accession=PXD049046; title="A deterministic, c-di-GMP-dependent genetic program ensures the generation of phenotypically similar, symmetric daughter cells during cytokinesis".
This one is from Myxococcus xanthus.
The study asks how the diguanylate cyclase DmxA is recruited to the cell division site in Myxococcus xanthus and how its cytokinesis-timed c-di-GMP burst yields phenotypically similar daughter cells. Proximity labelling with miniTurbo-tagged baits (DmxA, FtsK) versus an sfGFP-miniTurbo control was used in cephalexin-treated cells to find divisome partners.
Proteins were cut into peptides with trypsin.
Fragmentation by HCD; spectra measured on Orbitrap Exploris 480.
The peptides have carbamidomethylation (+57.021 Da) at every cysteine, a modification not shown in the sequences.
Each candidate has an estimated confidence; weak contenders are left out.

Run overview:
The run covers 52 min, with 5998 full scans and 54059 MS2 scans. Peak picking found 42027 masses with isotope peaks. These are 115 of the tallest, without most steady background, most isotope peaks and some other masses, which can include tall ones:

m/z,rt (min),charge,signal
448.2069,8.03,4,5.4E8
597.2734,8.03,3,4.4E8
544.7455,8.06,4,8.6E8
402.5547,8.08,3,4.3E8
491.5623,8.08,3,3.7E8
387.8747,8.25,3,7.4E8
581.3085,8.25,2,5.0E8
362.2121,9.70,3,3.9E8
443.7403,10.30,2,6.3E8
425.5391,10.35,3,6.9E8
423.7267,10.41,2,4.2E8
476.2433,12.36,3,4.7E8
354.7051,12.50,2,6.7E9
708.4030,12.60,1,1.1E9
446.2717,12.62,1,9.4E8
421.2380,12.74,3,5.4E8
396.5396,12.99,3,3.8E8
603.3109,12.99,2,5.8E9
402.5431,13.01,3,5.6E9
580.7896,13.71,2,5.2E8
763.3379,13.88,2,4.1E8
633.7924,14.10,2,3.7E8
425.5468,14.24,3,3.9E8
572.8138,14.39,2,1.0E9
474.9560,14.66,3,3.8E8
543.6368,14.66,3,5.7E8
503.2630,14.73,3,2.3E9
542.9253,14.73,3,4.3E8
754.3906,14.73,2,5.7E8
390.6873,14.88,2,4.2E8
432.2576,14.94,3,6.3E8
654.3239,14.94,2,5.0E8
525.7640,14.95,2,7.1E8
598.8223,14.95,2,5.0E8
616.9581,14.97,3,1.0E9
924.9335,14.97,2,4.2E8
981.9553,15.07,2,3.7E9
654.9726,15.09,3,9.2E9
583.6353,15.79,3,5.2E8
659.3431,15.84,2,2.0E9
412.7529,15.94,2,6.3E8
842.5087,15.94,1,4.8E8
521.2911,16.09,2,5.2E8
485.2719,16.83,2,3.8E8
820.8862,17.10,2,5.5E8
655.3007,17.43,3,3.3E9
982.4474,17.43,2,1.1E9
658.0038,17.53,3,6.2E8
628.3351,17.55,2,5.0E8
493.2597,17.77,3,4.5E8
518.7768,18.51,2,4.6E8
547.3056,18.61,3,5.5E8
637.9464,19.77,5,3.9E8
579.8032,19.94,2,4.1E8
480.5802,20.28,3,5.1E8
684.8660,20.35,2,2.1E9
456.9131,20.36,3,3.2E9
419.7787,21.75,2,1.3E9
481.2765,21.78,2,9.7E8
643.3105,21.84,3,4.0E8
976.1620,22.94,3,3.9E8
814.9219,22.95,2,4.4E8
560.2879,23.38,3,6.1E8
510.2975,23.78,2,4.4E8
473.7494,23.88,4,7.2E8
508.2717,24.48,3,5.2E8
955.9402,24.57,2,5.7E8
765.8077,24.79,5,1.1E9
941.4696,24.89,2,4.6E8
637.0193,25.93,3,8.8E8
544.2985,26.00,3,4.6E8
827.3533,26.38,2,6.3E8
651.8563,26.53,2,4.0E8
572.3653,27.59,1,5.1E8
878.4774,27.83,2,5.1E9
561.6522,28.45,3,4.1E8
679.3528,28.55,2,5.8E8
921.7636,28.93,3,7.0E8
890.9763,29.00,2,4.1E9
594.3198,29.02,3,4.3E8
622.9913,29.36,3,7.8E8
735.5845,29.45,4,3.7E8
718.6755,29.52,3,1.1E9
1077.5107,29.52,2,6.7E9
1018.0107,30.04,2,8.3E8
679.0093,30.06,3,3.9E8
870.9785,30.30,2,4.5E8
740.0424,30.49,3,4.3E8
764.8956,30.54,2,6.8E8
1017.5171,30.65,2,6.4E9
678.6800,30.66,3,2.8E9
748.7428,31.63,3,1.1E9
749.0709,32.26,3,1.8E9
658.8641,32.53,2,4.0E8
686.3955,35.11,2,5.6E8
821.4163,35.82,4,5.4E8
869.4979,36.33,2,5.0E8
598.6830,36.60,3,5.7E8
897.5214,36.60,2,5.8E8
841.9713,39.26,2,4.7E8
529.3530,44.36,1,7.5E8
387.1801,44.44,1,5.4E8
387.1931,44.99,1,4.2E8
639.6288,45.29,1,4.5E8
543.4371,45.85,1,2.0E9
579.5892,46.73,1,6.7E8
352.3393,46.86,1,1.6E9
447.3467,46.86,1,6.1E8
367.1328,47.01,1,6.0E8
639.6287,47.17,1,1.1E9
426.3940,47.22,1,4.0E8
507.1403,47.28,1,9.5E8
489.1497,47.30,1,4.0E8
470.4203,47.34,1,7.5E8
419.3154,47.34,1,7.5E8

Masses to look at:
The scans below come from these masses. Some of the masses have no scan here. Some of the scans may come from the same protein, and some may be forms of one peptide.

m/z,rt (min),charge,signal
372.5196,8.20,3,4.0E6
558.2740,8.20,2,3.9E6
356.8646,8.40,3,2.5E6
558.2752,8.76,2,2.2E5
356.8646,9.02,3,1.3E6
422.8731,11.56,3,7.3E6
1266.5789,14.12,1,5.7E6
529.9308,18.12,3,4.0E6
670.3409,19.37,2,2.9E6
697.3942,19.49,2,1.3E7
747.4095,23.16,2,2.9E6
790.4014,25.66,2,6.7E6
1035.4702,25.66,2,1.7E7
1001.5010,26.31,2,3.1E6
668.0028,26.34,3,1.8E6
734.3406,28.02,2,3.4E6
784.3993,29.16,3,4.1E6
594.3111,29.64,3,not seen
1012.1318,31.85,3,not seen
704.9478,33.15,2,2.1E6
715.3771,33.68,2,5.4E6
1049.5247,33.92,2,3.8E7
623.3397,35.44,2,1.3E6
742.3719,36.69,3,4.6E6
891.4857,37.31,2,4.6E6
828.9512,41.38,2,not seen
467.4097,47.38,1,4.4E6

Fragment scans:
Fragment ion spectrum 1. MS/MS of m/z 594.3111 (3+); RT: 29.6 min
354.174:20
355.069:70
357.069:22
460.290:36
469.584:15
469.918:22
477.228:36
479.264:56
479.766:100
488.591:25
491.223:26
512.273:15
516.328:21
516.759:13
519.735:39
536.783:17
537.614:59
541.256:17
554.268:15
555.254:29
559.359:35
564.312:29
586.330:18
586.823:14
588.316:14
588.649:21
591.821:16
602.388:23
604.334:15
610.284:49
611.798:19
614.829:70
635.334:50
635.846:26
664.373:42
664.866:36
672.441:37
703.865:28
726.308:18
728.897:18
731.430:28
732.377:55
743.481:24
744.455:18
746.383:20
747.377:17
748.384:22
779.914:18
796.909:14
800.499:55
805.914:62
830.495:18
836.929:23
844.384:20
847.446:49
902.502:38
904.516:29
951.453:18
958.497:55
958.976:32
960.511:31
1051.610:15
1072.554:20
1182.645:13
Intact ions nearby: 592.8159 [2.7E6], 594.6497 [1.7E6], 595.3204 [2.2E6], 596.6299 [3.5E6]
Peak annotations: 805.914 y16^2 | 537.614 y16^3 | 732.377 y15^2 | 800.499 y8 | 635.334 y13^2 | 519.735 b11^2 | 672.441 y6 | 460.290 y4 | 559.359 y5 | 555.254 b12^2 | 703.865 y14^2 | 491.223 b10^2 | 488.591 y15^3 | 743.481 y7 | 588.649 precursor-NH3^3 | 844.384 b9 | 611.798 b13^2 | 747.377 b16^2 | 591.821 y12^2 | 1051.610 y11 | 796.909 y16-H2O^2 | 588.316 precursor-H2O^3 | 1182.645 y12
Possible sequences:
1. GIFGHSMGGHGALVTALR: near certain, 99%
From: S-formylglutathione hydrolase (fghA, Q1CWL7)

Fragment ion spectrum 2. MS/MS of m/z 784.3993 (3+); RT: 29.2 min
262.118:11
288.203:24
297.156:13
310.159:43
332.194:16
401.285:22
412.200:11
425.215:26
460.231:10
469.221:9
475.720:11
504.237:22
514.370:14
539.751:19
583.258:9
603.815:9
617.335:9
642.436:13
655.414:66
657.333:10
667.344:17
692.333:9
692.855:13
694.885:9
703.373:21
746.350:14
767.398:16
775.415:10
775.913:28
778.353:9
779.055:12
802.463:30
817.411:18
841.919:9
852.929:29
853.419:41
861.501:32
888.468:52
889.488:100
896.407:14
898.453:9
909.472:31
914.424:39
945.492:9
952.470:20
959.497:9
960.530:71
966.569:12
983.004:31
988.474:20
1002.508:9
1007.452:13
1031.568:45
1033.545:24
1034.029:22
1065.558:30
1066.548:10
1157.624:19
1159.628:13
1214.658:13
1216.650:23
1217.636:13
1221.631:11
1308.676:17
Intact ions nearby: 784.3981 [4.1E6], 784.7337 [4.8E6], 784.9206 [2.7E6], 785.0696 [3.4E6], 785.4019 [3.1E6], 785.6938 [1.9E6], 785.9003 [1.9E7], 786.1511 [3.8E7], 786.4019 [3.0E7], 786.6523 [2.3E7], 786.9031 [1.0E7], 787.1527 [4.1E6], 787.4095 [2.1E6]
Peak annotations: no ion series assigned
Possible sequences: unassigned

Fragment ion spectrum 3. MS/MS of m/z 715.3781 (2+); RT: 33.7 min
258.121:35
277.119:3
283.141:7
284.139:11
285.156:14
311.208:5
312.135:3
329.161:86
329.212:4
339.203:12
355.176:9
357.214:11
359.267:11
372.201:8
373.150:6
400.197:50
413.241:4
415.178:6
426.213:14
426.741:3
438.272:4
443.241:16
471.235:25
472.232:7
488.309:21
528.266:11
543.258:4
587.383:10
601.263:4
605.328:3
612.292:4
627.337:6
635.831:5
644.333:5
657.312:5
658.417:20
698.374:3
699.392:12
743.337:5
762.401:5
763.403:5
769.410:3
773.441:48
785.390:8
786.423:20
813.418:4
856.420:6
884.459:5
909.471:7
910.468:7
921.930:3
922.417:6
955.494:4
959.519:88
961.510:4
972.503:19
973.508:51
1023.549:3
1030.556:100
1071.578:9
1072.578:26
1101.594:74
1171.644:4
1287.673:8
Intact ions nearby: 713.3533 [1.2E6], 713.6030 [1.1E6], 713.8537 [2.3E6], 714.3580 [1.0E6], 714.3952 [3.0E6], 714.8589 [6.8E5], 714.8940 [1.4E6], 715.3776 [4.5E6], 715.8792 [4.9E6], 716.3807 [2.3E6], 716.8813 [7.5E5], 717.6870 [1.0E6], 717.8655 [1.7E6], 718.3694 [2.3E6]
Peak annotations: 1030.556 y9 | 959.519 y8 | 329.161 b3 | 1101.594 y10 | 400.197 b4 | 773.441 y7 | 258.121 internal AW | 471.235 b5 | 488.309 y4 | 658.417 y6 | 443.241 a5 | 359.267 y3 | 372.201 a4 | 1287.673 y11 | 373.150 internal AWD | 657.312 b6 | 635.831 y11-NH3^2 | 413.241 internal AVEL
Possible sequences:
1. AAWAAWDAVELVK: near certain, 99%
From: S-formylglutathione hydrolase (fghA, Q1CWL7)
Likely also present: VGTVVWSPLGWAR [z=2] - 357.214 b4 | 699.392 y6 | 786.423 y7 | 972.503 y8 | 1071.578 y9

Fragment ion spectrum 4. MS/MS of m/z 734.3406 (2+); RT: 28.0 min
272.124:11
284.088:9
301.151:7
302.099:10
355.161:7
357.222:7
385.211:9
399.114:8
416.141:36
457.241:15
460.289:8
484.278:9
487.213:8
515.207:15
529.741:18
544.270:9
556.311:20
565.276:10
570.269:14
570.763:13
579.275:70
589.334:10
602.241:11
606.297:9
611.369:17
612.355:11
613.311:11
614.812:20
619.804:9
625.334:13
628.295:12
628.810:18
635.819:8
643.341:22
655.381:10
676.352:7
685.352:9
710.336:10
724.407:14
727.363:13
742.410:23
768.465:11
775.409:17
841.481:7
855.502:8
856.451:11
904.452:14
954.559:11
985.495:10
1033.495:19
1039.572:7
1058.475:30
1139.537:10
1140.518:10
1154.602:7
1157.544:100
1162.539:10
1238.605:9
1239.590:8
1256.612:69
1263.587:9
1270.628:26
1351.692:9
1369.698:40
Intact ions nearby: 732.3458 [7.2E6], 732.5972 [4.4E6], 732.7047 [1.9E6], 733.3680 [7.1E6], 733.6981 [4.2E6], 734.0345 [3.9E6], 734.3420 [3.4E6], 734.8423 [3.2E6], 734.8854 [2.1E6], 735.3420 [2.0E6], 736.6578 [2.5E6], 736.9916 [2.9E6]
Peak annotations: 1033.495 y8 | 775.409 y6 | 904.452 y7 | 589.334 y5 | 1162.539 y9 | 1263.587 y10 | 460.289 y4
Possible sequences:
1. GFTEEEWEALTR: very likely, 90%
From: Uncharacterized protein (MXAN_0816, Q1DE44)

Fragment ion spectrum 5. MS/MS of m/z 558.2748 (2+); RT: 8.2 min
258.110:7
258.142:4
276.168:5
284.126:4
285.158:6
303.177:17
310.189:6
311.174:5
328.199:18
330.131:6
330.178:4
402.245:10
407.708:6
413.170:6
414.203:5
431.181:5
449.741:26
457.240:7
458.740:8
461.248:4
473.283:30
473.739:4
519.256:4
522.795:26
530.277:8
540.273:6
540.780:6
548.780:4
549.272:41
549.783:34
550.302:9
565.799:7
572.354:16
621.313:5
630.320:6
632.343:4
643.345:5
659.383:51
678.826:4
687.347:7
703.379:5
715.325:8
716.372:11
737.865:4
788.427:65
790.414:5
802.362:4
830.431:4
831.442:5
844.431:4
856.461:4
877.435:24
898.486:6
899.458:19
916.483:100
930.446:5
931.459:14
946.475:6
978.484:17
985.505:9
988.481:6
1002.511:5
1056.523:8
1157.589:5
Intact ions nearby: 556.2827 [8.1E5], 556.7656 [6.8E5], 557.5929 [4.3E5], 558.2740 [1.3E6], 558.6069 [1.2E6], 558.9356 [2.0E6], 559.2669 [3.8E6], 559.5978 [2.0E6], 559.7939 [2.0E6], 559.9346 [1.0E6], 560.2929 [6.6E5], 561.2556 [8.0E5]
Peak annotations: 549.272 precursor-H2O^2 | 877.435 y9 | 978.484 y10 | 790.414 y8 | 276.168 y2 | 703.379 y7 | 519.256 y5 | 632.343 y6
Possible sequences:
1. HTSSALGGETR: very likely, 90%
From: S-formylglutathione hydrolase (fghA, Q1CWL7)

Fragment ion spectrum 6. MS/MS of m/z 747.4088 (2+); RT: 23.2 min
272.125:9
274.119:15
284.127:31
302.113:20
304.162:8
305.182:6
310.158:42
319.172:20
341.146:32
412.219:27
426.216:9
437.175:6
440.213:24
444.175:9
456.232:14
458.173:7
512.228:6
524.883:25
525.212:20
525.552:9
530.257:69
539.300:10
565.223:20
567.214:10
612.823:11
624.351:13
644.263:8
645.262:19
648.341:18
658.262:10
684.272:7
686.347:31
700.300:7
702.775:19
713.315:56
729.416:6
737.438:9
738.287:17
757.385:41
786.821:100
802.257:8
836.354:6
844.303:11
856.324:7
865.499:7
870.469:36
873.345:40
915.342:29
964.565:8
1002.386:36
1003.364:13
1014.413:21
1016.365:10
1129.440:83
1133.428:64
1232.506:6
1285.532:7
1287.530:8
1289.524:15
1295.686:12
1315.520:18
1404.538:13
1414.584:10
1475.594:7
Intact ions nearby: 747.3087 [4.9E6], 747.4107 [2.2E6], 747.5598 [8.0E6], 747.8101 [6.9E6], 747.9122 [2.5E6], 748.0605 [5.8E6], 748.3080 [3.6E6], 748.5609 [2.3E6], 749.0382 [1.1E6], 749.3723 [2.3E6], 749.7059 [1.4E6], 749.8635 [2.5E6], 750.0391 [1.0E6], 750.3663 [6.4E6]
Peak annotations: 530.257 y4 | 757.385 y7 | 870.469 y8 | 686.347 y6 | 648.341 y10^2 | 624.351 b4 | 1295.686 y10 | 612.823 y9^2 | 539.300 internal AK(+226.08)L | 737.438 b5 | 964.565 b8 | 304.162 y2 | 865.499 b7
Possible sequences:
1. VVAK(+226.08)LAGVPEER: very likely, 90%
From: ATP-dependent Clp protease ATP-binding subunit (HNV28_15470, A0A7Y4MR74)

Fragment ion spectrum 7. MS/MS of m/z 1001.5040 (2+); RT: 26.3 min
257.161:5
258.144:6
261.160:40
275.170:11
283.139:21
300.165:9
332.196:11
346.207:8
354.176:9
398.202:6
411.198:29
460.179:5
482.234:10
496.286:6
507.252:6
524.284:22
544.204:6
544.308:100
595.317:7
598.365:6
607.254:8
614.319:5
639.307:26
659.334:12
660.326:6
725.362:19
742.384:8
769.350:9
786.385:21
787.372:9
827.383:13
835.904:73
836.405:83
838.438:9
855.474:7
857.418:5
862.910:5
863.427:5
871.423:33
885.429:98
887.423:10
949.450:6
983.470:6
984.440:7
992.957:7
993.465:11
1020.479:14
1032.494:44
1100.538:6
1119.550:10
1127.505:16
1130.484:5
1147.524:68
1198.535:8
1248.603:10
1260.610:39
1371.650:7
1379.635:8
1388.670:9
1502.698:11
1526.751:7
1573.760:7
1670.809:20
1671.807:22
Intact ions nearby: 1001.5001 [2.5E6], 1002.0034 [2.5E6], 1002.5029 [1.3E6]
Peak annotations: 544.308 y5 | 885.429 y8 | 836.405 y15^2 13C | 835.904 y15^2 | 1147.524 y10 | 1032.494 y9 | 261.160 b2 | 1260.610 y11 | 871.423 y16^2 | 411.198 internal PANQ | 639.307 internal PANQID | 1671.807 y15 13C | 524.284 internal PANQI | 283.139 internal PAN | 1670.809 y15 | 725.362 b7-NH3 | 827.383 y15-NH3^2 | 659.334 y6 | 1502.698 y13 | 332.196 b3 | 275.170 y2 | 787.372 y14^2 | 1388.670 y12 | 354.176 internal APAN | 838.438 b8-NH3 | 742.384 b7 | 346.207 y3 | 1371.650 y12-NH3 | 1573.760 y14 | 855.474 b8 | 258.144 y2-NH3 | 398.202 internal PTAQ | 1100.538 b10-NH3 | 862.910 y16-NH3^2 | 257.161 y2-H2O | 614.319 b6 | 1130.484 y10-NH3
Possible sequences:
1. FLAPANQIDFPEDPTAQK: near certain, 99%
From: Uncharacterized protein (MXAN_2365, Q1D9T8)

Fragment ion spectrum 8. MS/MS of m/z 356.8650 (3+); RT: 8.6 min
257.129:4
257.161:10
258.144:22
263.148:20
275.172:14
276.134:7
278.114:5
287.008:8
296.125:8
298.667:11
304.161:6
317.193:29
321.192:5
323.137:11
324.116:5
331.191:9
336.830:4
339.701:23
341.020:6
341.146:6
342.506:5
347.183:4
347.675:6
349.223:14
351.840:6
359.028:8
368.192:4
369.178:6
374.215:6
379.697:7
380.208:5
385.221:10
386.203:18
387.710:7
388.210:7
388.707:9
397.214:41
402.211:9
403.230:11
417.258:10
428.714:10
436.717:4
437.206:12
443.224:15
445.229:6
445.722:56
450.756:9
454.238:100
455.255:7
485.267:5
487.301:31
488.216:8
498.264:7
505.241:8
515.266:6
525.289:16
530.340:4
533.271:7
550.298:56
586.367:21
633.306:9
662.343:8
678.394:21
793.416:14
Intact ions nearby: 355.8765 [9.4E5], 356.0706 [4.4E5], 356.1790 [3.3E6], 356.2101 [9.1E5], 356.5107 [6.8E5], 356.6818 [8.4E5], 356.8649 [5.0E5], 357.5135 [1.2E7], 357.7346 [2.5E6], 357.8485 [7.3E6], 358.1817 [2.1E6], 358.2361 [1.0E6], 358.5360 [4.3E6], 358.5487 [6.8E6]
Peak annotations: 397.214 b8^2 | 793.416 b8 | 428.714 y8^2 | 662.343 y6 | 388.210 b8-H2O^2 | 347.675 b7^2 | 485.267 y9^2
Possible sequences:
1. VIGHSEAVTR: very likely, 90%
From: ATP-dependent Clp protease ATP-binding subunit (HNV28_15470, A0A7Y4MR74)

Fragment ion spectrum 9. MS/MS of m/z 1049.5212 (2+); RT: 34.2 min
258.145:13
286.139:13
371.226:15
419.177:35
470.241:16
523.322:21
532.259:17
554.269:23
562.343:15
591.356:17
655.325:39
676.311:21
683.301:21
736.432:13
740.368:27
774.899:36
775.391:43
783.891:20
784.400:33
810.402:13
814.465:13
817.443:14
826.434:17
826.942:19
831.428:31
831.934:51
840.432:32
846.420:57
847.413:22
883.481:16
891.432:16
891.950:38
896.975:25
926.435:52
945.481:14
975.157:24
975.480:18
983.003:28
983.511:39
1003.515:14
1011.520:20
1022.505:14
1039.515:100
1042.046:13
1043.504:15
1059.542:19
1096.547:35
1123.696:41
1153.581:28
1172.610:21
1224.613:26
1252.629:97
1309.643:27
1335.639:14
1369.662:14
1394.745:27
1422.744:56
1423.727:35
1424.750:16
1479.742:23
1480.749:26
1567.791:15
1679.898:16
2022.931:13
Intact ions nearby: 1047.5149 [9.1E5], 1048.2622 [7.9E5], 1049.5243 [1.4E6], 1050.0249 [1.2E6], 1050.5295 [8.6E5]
Peak annotations: no ion series assigned
Possible sequences: none found

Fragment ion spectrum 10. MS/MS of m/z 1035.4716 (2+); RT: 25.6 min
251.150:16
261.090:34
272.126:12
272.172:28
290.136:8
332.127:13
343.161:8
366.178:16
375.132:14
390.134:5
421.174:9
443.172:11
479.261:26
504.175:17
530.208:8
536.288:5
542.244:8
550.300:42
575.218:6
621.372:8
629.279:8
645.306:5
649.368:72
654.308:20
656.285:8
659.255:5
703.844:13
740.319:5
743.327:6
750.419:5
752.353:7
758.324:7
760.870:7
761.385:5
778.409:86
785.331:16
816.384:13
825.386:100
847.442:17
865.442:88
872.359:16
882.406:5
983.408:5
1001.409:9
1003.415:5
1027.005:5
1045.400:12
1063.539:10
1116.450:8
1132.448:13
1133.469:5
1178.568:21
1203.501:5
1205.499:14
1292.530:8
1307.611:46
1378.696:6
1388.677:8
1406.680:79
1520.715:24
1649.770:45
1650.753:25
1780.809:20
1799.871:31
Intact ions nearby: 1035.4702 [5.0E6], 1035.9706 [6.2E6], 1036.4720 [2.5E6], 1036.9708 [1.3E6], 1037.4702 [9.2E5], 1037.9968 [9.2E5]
Peak annotations: no ion series assigned
Possible sequences: unassigned

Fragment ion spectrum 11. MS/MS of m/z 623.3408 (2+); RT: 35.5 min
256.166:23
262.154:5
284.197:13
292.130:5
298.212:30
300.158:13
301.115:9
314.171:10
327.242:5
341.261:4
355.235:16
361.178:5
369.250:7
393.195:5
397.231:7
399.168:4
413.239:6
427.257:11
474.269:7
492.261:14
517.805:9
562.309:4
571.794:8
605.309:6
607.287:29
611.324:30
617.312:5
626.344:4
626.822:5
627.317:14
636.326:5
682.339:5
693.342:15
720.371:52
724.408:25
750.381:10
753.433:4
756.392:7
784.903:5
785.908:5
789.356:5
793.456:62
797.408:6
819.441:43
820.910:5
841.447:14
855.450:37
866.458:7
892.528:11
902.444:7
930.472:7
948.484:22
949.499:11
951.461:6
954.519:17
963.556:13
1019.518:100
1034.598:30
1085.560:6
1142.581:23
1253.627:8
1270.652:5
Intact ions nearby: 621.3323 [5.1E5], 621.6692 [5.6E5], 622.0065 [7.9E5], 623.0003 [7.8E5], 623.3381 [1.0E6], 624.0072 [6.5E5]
Peak annotations: 1019.518 y9 | 720.371 y6 | 819.441 y7 | 298.212 b3 | 607.287 y5 | 948.484 y8 | 492.261 y4 | 300.158 internal AEV | 427.257 b4 | 314.171 internal LAE | 930.472 y8-H2O | 413.239 internal LAEV | 393.195 y3 | 262.154 y2
Possible sequences:
1. LLAEVLDVMSR: very likely, 90%
From: histidine kinase (BHS09_30160, A0AAE6KUX4)

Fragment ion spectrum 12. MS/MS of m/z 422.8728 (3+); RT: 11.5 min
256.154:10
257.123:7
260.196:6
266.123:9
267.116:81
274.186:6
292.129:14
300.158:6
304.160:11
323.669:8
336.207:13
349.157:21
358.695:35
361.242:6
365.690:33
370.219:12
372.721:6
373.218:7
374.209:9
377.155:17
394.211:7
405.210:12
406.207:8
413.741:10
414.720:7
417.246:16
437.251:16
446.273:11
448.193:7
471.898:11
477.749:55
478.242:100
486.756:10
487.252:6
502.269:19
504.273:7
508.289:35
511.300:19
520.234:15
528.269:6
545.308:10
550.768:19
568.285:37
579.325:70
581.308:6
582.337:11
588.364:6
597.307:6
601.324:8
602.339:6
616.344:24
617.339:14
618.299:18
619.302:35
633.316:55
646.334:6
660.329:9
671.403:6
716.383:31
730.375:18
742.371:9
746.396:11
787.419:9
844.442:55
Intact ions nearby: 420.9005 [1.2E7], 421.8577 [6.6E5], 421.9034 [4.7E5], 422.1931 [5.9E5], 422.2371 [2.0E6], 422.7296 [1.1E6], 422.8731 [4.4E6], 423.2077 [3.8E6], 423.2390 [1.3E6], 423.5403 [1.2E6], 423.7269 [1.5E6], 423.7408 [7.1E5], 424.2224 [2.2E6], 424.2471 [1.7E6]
Peak annotations: 478.242 y9-NH3^2 | 267.116 a2 | 579.325 y5 | 844.442 y8 | 568.285 y10^2 | 358.695 y6^2 | 508.289 y4 | 716.383 y6 | 437.251 y3 | 292.129 internal YQ | 405.210 internal AAYV | 486.756 y9^2 | 787.419 y7 | 266.123 internal GAH | 257.123 internal QGA | 394.211 y7^2 | 274.186 y2
Possible sequences:
1. MYQGAHAAYVR: near certain, 99%
From: Uncharacterized protein (MXAN_0816, Q1DE44)

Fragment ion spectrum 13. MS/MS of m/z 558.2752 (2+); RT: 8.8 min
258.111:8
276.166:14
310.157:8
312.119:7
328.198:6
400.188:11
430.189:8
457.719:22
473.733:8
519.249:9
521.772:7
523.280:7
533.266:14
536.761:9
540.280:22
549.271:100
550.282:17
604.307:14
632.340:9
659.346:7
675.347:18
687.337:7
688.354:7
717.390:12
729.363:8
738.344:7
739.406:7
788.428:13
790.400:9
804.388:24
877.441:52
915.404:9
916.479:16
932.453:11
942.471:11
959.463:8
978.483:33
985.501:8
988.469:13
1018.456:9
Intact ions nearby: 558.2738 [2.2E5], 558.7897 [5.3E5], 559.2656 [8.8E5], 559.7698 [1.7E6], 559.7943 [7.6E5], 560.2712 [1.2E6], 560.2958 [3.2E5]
The same precursor as scan 5. Recurring here: scan 5's y2, y5, y6, y8, y9 and y10.
Peak annotations: 549.271 precursor-H2O^2 | 877.441 y9 | 978.483 y10 | 276.166 y2 | 519.249 y5 | 790.400 y8 | 632.340 y6
Possible sequences:
1. HTSSALGGETR: near certain, 99%
From: S-formylglutathione hydrolase (fghA, Q1CWL7)

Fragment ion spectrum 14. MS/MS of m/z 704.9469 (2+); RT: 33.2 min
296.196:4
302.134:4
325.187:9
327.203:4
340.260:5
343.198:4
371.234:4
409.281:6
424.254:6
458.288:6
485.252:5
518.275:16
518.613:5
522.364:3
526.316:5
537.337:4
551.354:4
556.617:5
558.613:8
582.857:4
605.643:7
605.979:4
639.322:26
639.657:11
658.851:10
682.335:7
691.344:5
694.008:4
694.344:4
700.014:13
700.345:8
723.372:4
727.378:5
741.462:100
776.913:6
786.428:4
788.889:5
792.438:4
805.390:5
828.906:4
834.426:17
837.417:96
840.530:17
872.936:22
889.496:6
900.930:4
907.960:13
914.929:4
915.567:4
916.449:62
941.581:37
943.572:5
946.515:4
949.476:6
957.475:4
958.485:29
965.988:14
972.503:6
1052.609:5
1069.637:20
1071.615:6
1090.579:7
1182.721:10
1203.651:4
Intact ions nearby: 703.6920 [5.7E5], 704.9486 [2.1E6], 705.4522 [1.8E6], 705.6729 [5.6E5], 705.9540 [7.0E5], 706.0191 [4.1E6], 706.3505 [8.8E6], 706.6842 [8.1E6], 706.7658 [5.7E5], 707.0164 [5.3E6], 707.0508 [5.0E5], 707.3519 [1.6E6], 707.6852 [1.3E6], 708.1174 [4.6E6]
Peak annotations: 741.462 y7 | 941.581 y9 | 1069.637 y10 | 840.530 y8 | 1182.721 y11 | 325.187 internal LQT-H2O | 409.281 internal PVVL | 340.260 b3 | 1052.609 y10-NH3 | 526.316 y10-H2O^2 | 343.198 internal LQT | 371.234 y7^2 | 551.354 b5-H2O | 582.857 y11-H2O^2 | 296.196 internal VPV
Possible sequences:
1. LLLQTVPVVLTGR: very likely, 90%
From: Sugar transferase (HNV28_18195, A0A7Y4MRQ6)

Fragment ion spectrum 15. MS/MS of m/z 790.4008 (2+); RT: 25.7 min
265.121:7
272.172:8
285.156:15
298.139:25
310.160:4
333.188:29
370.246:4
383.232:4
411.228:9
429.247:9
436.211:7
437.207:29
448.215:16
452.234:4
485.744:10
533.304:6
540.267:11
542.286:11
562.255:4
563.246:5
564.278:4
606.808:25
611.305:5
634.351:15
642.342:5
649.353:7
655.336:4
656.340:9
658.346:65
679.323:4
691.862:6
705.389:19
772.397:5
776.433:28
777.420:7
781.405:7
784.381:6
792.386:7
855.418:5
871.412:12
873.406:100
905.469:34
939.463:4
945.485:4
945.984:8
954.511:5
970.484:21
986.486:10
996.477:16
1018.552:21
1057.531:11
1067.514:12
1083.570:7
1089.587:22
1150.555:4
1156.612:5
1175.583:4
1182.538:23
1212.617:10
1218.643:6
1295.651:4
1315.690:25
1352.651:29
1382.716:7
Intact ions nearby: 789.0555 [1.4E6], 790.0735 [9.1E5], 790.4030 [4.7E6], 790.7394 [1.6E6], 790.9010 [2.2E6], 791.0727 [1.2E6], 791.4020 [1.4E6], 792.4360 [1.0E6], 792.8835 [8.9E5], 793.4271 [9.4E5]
Peak annotations: 658.346 y13^2 | 905.469 y9 | 333.188 y3 | 776.433 y8 | 298.139 internal PEA | 1315.690 y13 | 1089.587 y11 | 1018.552 y10 | 705.389 y7 | 634.351 y6 | 540.267 internal PEALE | 429.247 y4-NH3 | 781.405 precursor-H2O^2 | 265.121 b2 | 533.304 y5 | 1218.643 y12 | 611.305 internal PEALEA | 562.255 b5
Possible sequences:
1. YTPEALEAATSLASR: near certain, 99%
From: ATP-dependent Clp protease ATP-binding subunit (HNV28_15470, A0A7Y4MR74)
Likely also present: VQGIDAGFIDEYPR [z=2] - 272.172 y2 | 285.156 b3 | 564.278 y4 | 792.386 y6 | 939.463 y7 | 996.477 y8 | 1067.514 y9 | 1182.538 y10 | 1352.651 y12

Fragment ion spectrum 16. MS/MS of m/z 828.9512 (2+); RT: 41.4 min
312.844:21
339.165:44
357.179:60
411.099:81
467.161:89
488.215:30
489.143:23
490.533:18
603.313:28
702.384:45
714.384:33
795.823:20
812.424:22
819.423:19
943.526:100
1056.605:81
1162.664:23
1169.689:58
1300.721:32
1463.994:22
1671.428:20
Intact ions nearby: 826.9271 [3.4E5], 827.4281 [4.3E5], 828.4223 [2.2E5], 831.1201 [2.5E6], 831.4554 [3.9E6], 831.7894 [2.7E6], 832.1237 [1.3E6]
Peak annotations: 943.526 y8 | 1056.605 y9 | 357.179 b3 | 1169.689 y10 | 702.384 y6 | 339.165 b3-H2O | 714.384 b6 | 1300.721 y11 | 488.215 b4 | 603.313 y5 | 812.424 y7-H2O
Possible sequences:
1. EVQMLLLQVLEEGR: very likely, 90%
From: ATP-dependent Clp protease ATP-binding subunit (HNV28_15470, A0A7Y4MR74)

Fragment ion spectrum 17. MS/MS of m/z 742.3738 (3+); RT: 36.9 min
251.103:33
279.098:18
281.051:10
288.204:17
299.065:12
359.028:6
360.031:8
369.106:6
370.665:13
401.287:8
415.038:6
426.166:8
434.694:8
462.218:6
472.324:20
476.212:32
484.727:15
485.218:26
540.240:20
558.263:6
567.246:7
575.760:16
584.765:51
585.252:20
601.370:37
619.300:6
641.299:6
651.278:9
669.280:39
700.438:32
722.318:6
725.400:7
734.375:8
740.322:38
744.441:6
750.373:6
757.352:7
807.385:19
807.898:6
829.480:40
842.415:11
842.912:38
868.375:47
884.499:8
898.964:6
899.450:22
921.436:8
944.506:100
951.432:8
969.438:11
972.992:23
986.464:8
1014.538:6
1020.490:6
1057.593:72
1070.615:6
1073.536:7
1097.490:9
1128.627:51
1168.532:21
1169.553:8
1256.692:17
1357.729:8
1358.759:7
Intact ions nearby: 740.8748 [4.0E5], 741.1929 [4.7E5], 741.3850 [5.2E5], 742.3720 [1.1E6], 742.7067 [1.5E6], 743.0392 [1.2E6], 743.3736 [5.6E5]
Peak annotations: 944.506 y8 | 1057.593 y9 | 1128.627 y10 | 584.765 b11^2 | 868.375 b8 | 829.480 y7 | 669.280 b6 | 740.322 b7 | 601.370 y5 | 476.212 b9-H2O^2 | 700.438 y6 | 485.218 b9^2 | 1168.532 b11 | 472.324 y4 | 540.240 b5 | 288.204 y2 | 1256.692 y11 | 575.760 b11-H2O^2 | 370.665 b7^2 | 969.438 b9 | 651.278 b6-H2O | 1097.490 b10 | 986.464 y18-NH3^2 | 434.694 b8^2 | 951.432 b9-H2O | 401.287 y3 | 1357.729 y12 | 641.299 b12^2 | 722.318 b7-H2O
Possible sequences:
1. HVSESEAQTQALDEVEALLR: near certain, 99%
From: Uncharacterized protein (MXAN_0816, Q1DE44)

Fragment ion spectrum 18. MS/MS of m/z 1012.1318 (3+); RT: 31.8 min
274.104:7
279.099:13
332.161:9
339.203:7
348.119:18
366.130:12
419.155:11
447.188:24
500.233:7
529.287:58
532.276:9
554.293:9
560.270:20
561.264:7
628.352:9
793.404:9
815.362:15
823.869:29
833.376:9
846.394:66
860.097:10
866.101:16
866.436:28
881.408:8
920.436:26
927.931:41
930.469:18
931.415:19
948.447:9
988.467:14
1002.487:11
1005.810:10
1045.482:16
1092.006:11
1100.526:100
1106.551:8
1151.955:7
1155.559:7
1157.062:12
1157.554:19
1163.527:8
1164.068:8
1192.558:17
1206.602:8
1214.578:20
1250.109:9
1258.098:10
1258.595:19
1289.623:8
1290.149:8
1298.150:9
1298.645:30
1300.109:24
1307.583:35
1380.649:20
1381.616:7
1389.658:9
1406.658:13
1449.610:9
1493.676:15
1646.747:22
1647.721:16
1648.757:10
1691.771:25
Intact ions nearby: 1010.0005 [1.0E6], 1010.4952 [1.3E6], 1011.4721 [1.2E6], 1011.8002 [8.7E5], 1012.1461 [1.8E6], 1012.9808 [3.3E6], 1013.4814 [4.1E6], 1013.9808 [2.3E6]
Peak annotations: 1100.526 y20^2 | 823.869 y15^2 | 920.436 y25^3 | 447.188 internal PFSD | 1646.747 y15 | 1214.578 y22^2 | 1157.554 y21^2 13C | 1258.595 y23^2 13C | 931.415 y17^2 | 930.469 y8 | 815.362 b8-H2O | 1157.062 y21^2 | 1092.006 y20-NH3^2 | 1005.810 precursor-NH3^3 | 1258.098 y23^2 | 793.404 y7 | 332.161 internal PFS | 554.293 internal PQITN | 1389.658 y13 | 833.376 b8 | 339.203 internal LPQ | 274.104 b3
Possible sequences:
1. DGTPFSDLPQITNPCTGDVSHYGPFGPR selected as M+2: very likely, 90%
From: Uncharacterized protein (MXAN_2365, Q1D9T8)

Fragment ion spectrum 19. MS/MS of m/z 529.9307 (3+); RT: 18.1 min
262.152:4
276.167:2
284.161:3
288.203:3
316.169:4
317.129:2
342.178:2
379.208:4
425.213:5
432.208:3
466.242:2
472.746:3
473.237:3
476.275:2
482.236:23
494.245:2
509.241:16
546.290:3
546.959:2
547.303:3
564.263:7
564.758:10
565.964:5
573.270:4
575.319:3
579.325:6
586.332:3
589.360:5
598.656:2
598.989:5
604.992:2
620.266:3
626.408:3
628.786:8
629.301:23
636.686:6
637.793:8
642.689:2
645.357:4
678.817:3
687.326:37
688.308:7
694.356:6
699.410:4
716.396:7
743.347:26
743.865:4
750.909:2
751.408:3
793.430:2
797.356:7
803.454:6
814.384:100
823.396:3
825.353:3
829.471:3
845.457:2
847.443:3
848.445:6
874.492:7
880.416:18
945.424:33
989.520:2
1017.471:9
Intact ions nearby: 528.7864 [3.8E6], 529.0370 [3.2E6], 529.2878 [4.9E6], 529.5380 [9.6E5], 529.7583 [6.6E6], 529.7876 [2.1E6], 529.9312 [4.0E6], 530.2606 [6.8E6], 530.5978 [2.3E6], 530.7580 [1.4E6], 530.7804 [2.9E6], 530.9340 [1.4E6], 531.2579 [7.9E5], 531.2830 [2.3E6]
Peak annotations: 687.326 y12^2 | 880.416 y8 | 509.241 y9^2 | 564.758 y10-NH3^2 | 1017.471 y9 | 637.793 y11^2 | 628.786 y11-H2O^2 | 564.263 y10-H2O^2 | 579.325 y5 | 694.356 y6 | 379.208 y3 | 573.270 y10^2 | 743.865 y13^2 | 823.396 y7 | 678.817 y12-NH3^2
Possible sequences:
1. TLVEQHGEDSLGFR: near certain, 99%
From: Uncharacterized protein (MXAN_0816, Q1DE44)
Likely also present: IMANFGYSR [z=2] - 262.152 y2 | 316.169 b3 | 425.213 y3 | 482.236 y4 | 629.301 y5 | 743.347 y6 | 814.384 y7 | 945.424 y8

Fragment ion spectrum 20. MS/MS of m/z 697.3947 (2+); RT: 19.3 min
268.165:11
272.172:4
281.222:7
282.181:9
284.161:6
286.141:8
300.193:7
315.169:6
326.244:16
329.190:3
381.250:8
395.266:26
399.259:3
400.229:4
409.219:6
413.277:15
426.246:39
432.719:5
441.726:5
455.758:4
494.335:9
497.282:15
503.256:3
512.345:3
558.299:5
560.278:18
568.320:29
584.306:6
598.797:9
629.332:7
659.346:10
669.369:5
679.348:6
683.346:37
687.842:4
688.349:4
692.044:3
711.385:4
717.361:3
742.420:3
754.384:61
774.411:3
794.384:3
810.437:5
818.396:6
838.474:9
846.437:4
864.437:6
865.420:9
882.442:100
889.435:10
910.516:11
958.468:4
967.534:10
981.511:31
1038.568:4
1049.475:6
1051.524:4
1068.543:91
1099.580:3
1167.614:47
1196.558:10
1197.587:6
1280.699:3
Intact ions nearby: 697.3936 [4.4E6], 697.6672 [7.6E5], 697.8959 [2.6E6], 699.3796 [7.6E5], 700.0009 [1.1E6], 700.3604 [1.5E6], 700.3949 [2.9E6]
Peak annotations: 882.442 y9 | 1068.543 y11 | 754.384 y8 | 1167.614 y12 | 426.246 y4 | 683.346 y7 | 981.511 y10 | 568.320 y6 | 395.266 b4-H2O | 326.244 b3 | 497.282 y5 | 413.277 b4 | 494.335 b5-H2O | 282.181 internal LVS-H2O | 865.420 y9-NH3 | 300.193 internal LVS | 864.437 y9-H2O | 409.219 y4-NH3 | 315.169 internal SVQ | 584.306 y12^2 | 441.726 y9^2 | 432.719 y9-H2O^2 | 272.172 y2 | 1051.524 y11-NH3 | 512.345 b5 | 1280.699 y13 | 399.259 internal LVSV | 329.190 y3
Possible sequences:
1. ILVSVQADAAPGPR: near certain, 99%
From: Uncharacterized protein (MXAN_2365, Q1D9T8)

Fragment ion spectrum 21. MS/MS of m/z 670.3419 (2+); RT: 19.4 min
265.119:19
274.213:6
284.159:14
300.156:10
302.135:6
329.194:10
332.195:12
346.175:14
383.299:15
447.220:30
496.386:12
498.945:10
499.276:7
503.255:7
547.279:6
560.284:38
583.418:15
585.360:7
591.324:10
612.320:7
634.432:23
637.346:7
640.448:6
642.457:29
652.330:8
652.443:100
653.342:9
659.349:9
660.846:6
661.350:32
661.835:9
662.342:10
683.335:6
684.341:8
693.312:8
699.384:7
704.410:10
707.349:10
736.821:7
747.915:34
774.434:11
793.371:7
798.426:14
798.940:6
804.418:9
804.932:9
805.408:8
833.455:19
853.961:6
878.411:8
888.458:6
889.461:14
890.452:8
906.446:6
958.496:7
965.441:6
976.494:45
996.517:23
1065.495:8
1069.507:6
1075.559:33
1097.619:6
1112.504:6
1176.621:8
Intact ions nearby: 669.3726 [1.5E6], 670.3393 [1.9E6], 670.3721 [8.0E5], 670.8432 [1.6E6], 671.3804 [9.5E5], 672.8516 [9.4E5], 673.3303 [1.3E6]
Peak annotations: 976.494 y9 | 1075.559 y10 | 661.350 y6 | 447.220 y4 | 265.119 b2 | 346.175 b3-H2O | 889.461 y8 | 332.195 y3 | 774.434 y7 | 662.342 precursor-NH3^2 13C | 661.835 precursor-NH3^2 | 1065.495 b10 | 1176.621 y11 | 958.496 y9-H2O | 302.135 internal VSD
Possible sequences:
1. YTVSDITIN(+0.98)GQK: near certain, 98%
From: Uncharacterized protein (MXAN_2365, Q1D9T8)

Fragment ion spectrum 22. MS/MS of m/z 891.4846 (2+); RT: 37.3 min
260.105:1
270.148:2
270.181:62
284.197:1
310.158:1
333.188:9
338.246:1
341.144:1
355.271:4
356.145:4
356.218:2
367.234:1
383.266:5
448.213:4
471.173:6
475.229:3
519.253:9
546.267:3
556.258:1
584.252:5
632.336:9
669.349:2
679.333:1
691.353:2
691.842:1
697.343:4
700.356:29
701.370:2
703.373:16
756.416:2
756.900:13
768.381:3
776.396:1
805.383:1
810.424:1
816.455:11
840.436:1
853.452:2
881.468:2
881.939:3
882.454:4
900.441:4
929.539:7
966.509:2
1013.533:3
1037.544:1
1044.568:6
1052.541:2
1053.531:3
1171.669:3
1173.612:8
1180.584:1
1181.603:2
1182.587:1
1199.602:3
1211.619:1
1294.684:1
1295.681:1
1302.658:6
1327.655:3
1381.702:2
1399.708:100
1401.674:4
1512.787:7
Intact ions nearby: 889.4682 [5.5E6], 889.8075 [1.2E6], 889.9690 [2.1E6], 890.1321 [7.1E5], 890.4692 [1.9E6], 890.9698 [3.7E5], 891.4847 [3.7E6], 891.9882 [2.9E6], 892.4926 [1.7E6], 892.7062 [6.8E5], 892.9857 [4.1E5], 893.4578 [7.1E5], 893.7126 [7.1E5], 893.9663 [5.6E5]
Peak annotations: 1399.708 y13 | 270.181 b3 | 700.356 y13^2 | 703.373 y7 | 756.900 y14^2 | 816.455 y8 | 333.188 y3 | 632.336 y6 | 519.253 y5 | 1173.612 y11 | 1512.787 y14 | 929.539 y9 | 1044.568 y10 | 471.173 internal PEED | 1302.658 y12 | 383.266 b4 | 584.252 internal PEEDL | 697.343 internal PEEDLL | 448.213 y4 | 355.271 a4 | 356.145 internal PEE | 691.353 y13-H2O^2 | 1381.702 y13-H2O | 966.509 b9 | 691.842 y13-NH3^2
Possible sequences:
1. GLVLPEEDLLALADTGR: near certain, 99%
From: Uncharacterized protein (MXAN_2365, Q1D9T8)

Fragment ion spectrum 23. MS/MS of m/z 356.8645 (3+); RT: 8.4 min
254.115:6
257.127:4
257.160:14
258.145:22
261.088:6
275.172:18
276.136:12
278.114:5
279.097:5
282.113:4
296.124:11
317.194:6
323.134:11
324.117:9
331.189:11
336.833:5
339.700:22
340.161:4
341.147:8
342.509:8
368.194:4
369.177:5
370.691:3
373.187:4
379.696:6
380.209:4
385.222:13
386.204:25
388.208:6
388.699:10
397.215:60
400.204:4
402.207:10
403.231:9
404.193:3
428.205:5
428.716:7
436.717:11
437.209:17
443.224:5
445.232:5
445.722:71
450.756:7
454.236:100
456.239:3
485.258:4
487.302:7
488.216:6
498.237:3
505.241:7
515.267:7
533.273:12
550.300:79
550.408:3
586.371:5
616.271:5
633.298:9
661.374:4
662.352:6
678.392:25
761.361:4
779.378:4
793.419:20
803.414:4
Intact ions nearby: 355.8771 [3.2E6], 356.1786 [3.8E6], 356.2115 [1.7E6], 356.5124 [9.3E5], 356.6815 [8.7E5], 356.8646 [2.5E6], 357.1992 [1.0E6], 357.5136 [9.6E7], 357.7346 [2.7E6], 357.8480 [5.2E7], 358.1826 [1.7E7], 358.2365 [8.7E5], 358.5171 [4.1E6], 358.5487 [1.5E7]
Same precursor as scan 8 and at about the same time. Recurring here: that scan's b8, b8^2, y6, y8^2 and y9^2.
Peak annotations: 397.215 b8^2 | 793.419 b8 | 428.716 y8^2 | 388.208 b8-H2O^2 | 662.352 y6 | 400.204 y7^2 | 485.258 y9^2
Possible sequences:
1. VIGHSEAVTR: very likely, 90%
From: ATP-dependent Clp protease ATP-binding subunit (HNV28_15470, A0A7Y4MR74)

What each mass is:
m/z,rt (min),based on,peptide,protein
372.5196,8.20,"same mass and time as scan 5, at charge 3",HTSSALGGETR,fghA
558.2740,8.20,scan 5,HTSSALGGETR,fghA
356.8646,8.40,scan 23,VIGHSEAVTR,ATP-dependent Clp protease ATP-binding subunit (A0A7Y4MR74)
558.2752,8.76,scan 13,HTSSALGGETR,fghA
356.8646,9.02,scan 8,VIGHSEAVTR,ATP-dependent Clp protease ATP-binding subunit (A0A7Y4MR74)
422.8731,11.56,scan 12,MYQGAHAAYVR,Uncharacterized protein (Q1DE44)
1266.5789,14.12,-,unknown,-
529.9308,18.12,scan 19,TLVEQHGEDSLGFR,Uncharacterized protein (Q1DE44)
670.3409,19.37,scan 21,YTVSDITIN(+0.98)GQK,Uncharacterized protein (Q1D9T8)
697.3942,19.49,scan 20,ILVSVQADAAPGPR,Uncharacterized protein (Q1D9T8)
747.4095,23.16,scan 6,VVAK(+226.08)LAGVPEER,ATP-dependent Clp protease ATP-binding subunit (A0A7Y4MR74)
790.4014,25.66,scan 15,YTPEALEAATSLASR,ATP-dependent Clp protease ATP-binding subunit (A0A7Y4MR74)
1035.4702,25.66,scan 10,unknown,-
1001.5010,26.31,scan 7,FLAPANQIDFPEDPTAQK,Uncharacterized protein (Q1D9T8)
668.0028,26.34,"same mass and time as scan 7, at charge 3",FLAPANQIDFPEDPTAQK,Uncharacterized protein (Q1D9T8)
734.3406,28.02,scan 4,GFTEEEWEALTR,Uncharacterized protein (Q1DE44)
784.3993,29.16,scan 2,unknown,-
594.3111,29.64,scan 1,GIFGHSMGGHGALVTALR,fghA
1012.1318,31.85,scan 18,DGTPFSDLPQITNPCTGDVSHYGPFGPR selected as M+2,Uncharacterized protein (Q1D9T8)
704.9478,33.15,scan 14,LLLQTVPVVLTGR,Sugar transferase (A0A7Y4MRQ6)
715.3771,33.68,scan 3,AAWAAWDAVELVK,fghA
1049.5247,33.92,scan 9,unknown,-
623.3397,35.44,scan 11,LLAEVLDVMSR,histidine kinase (A0AAE6KUX4)
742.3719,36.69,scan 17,HVSESEAQTQALDEVEALLR,Uncharacterized protein (Q1DE44)
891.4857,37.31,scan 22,GLVLPEEDLLALADTGR,Uncharacterized protein (Q1D9T8)
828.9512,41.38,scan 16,EVQMLLLQVLEEGR,ATP-dependent Clp protease ATP-binding subunit (A0A7Y4MR74)
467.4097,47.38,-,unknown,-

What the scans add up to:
- Scans 1, 3, 5 and 13: 3 peptides of S-formylglutathione hydrolase (fghA, Q1CWL7). These scans cover residues 19-29, 141-158 and 194-206 of its 283 residues.
- Scans 4, 12, 17 and 19: 4 peptides of Uncharacterized protein (MXAN_0816, Q1DE44). These scans cover residues 482-495, 550-561, 584-594 and 609-628 of its 796 residues.
- Scans 6, 8, 15, 16 and 23: 4 peptides of ATP-dependent Clp protease ATP-binding subunit (HNV28_15470, A0A7Y4MR74). These scans cover residues 284-298, 336-347, 367-376 and 481-494 of its 664 residues.
- Scans 7, 18, 20, 21 and 22: 5 peptides of Uncharacterized protein (MXAN_2365, Q1D9T8). These scans cover residues 4-21, 94-110, 113-140, 377-388 and 527-540 of its 565 residues.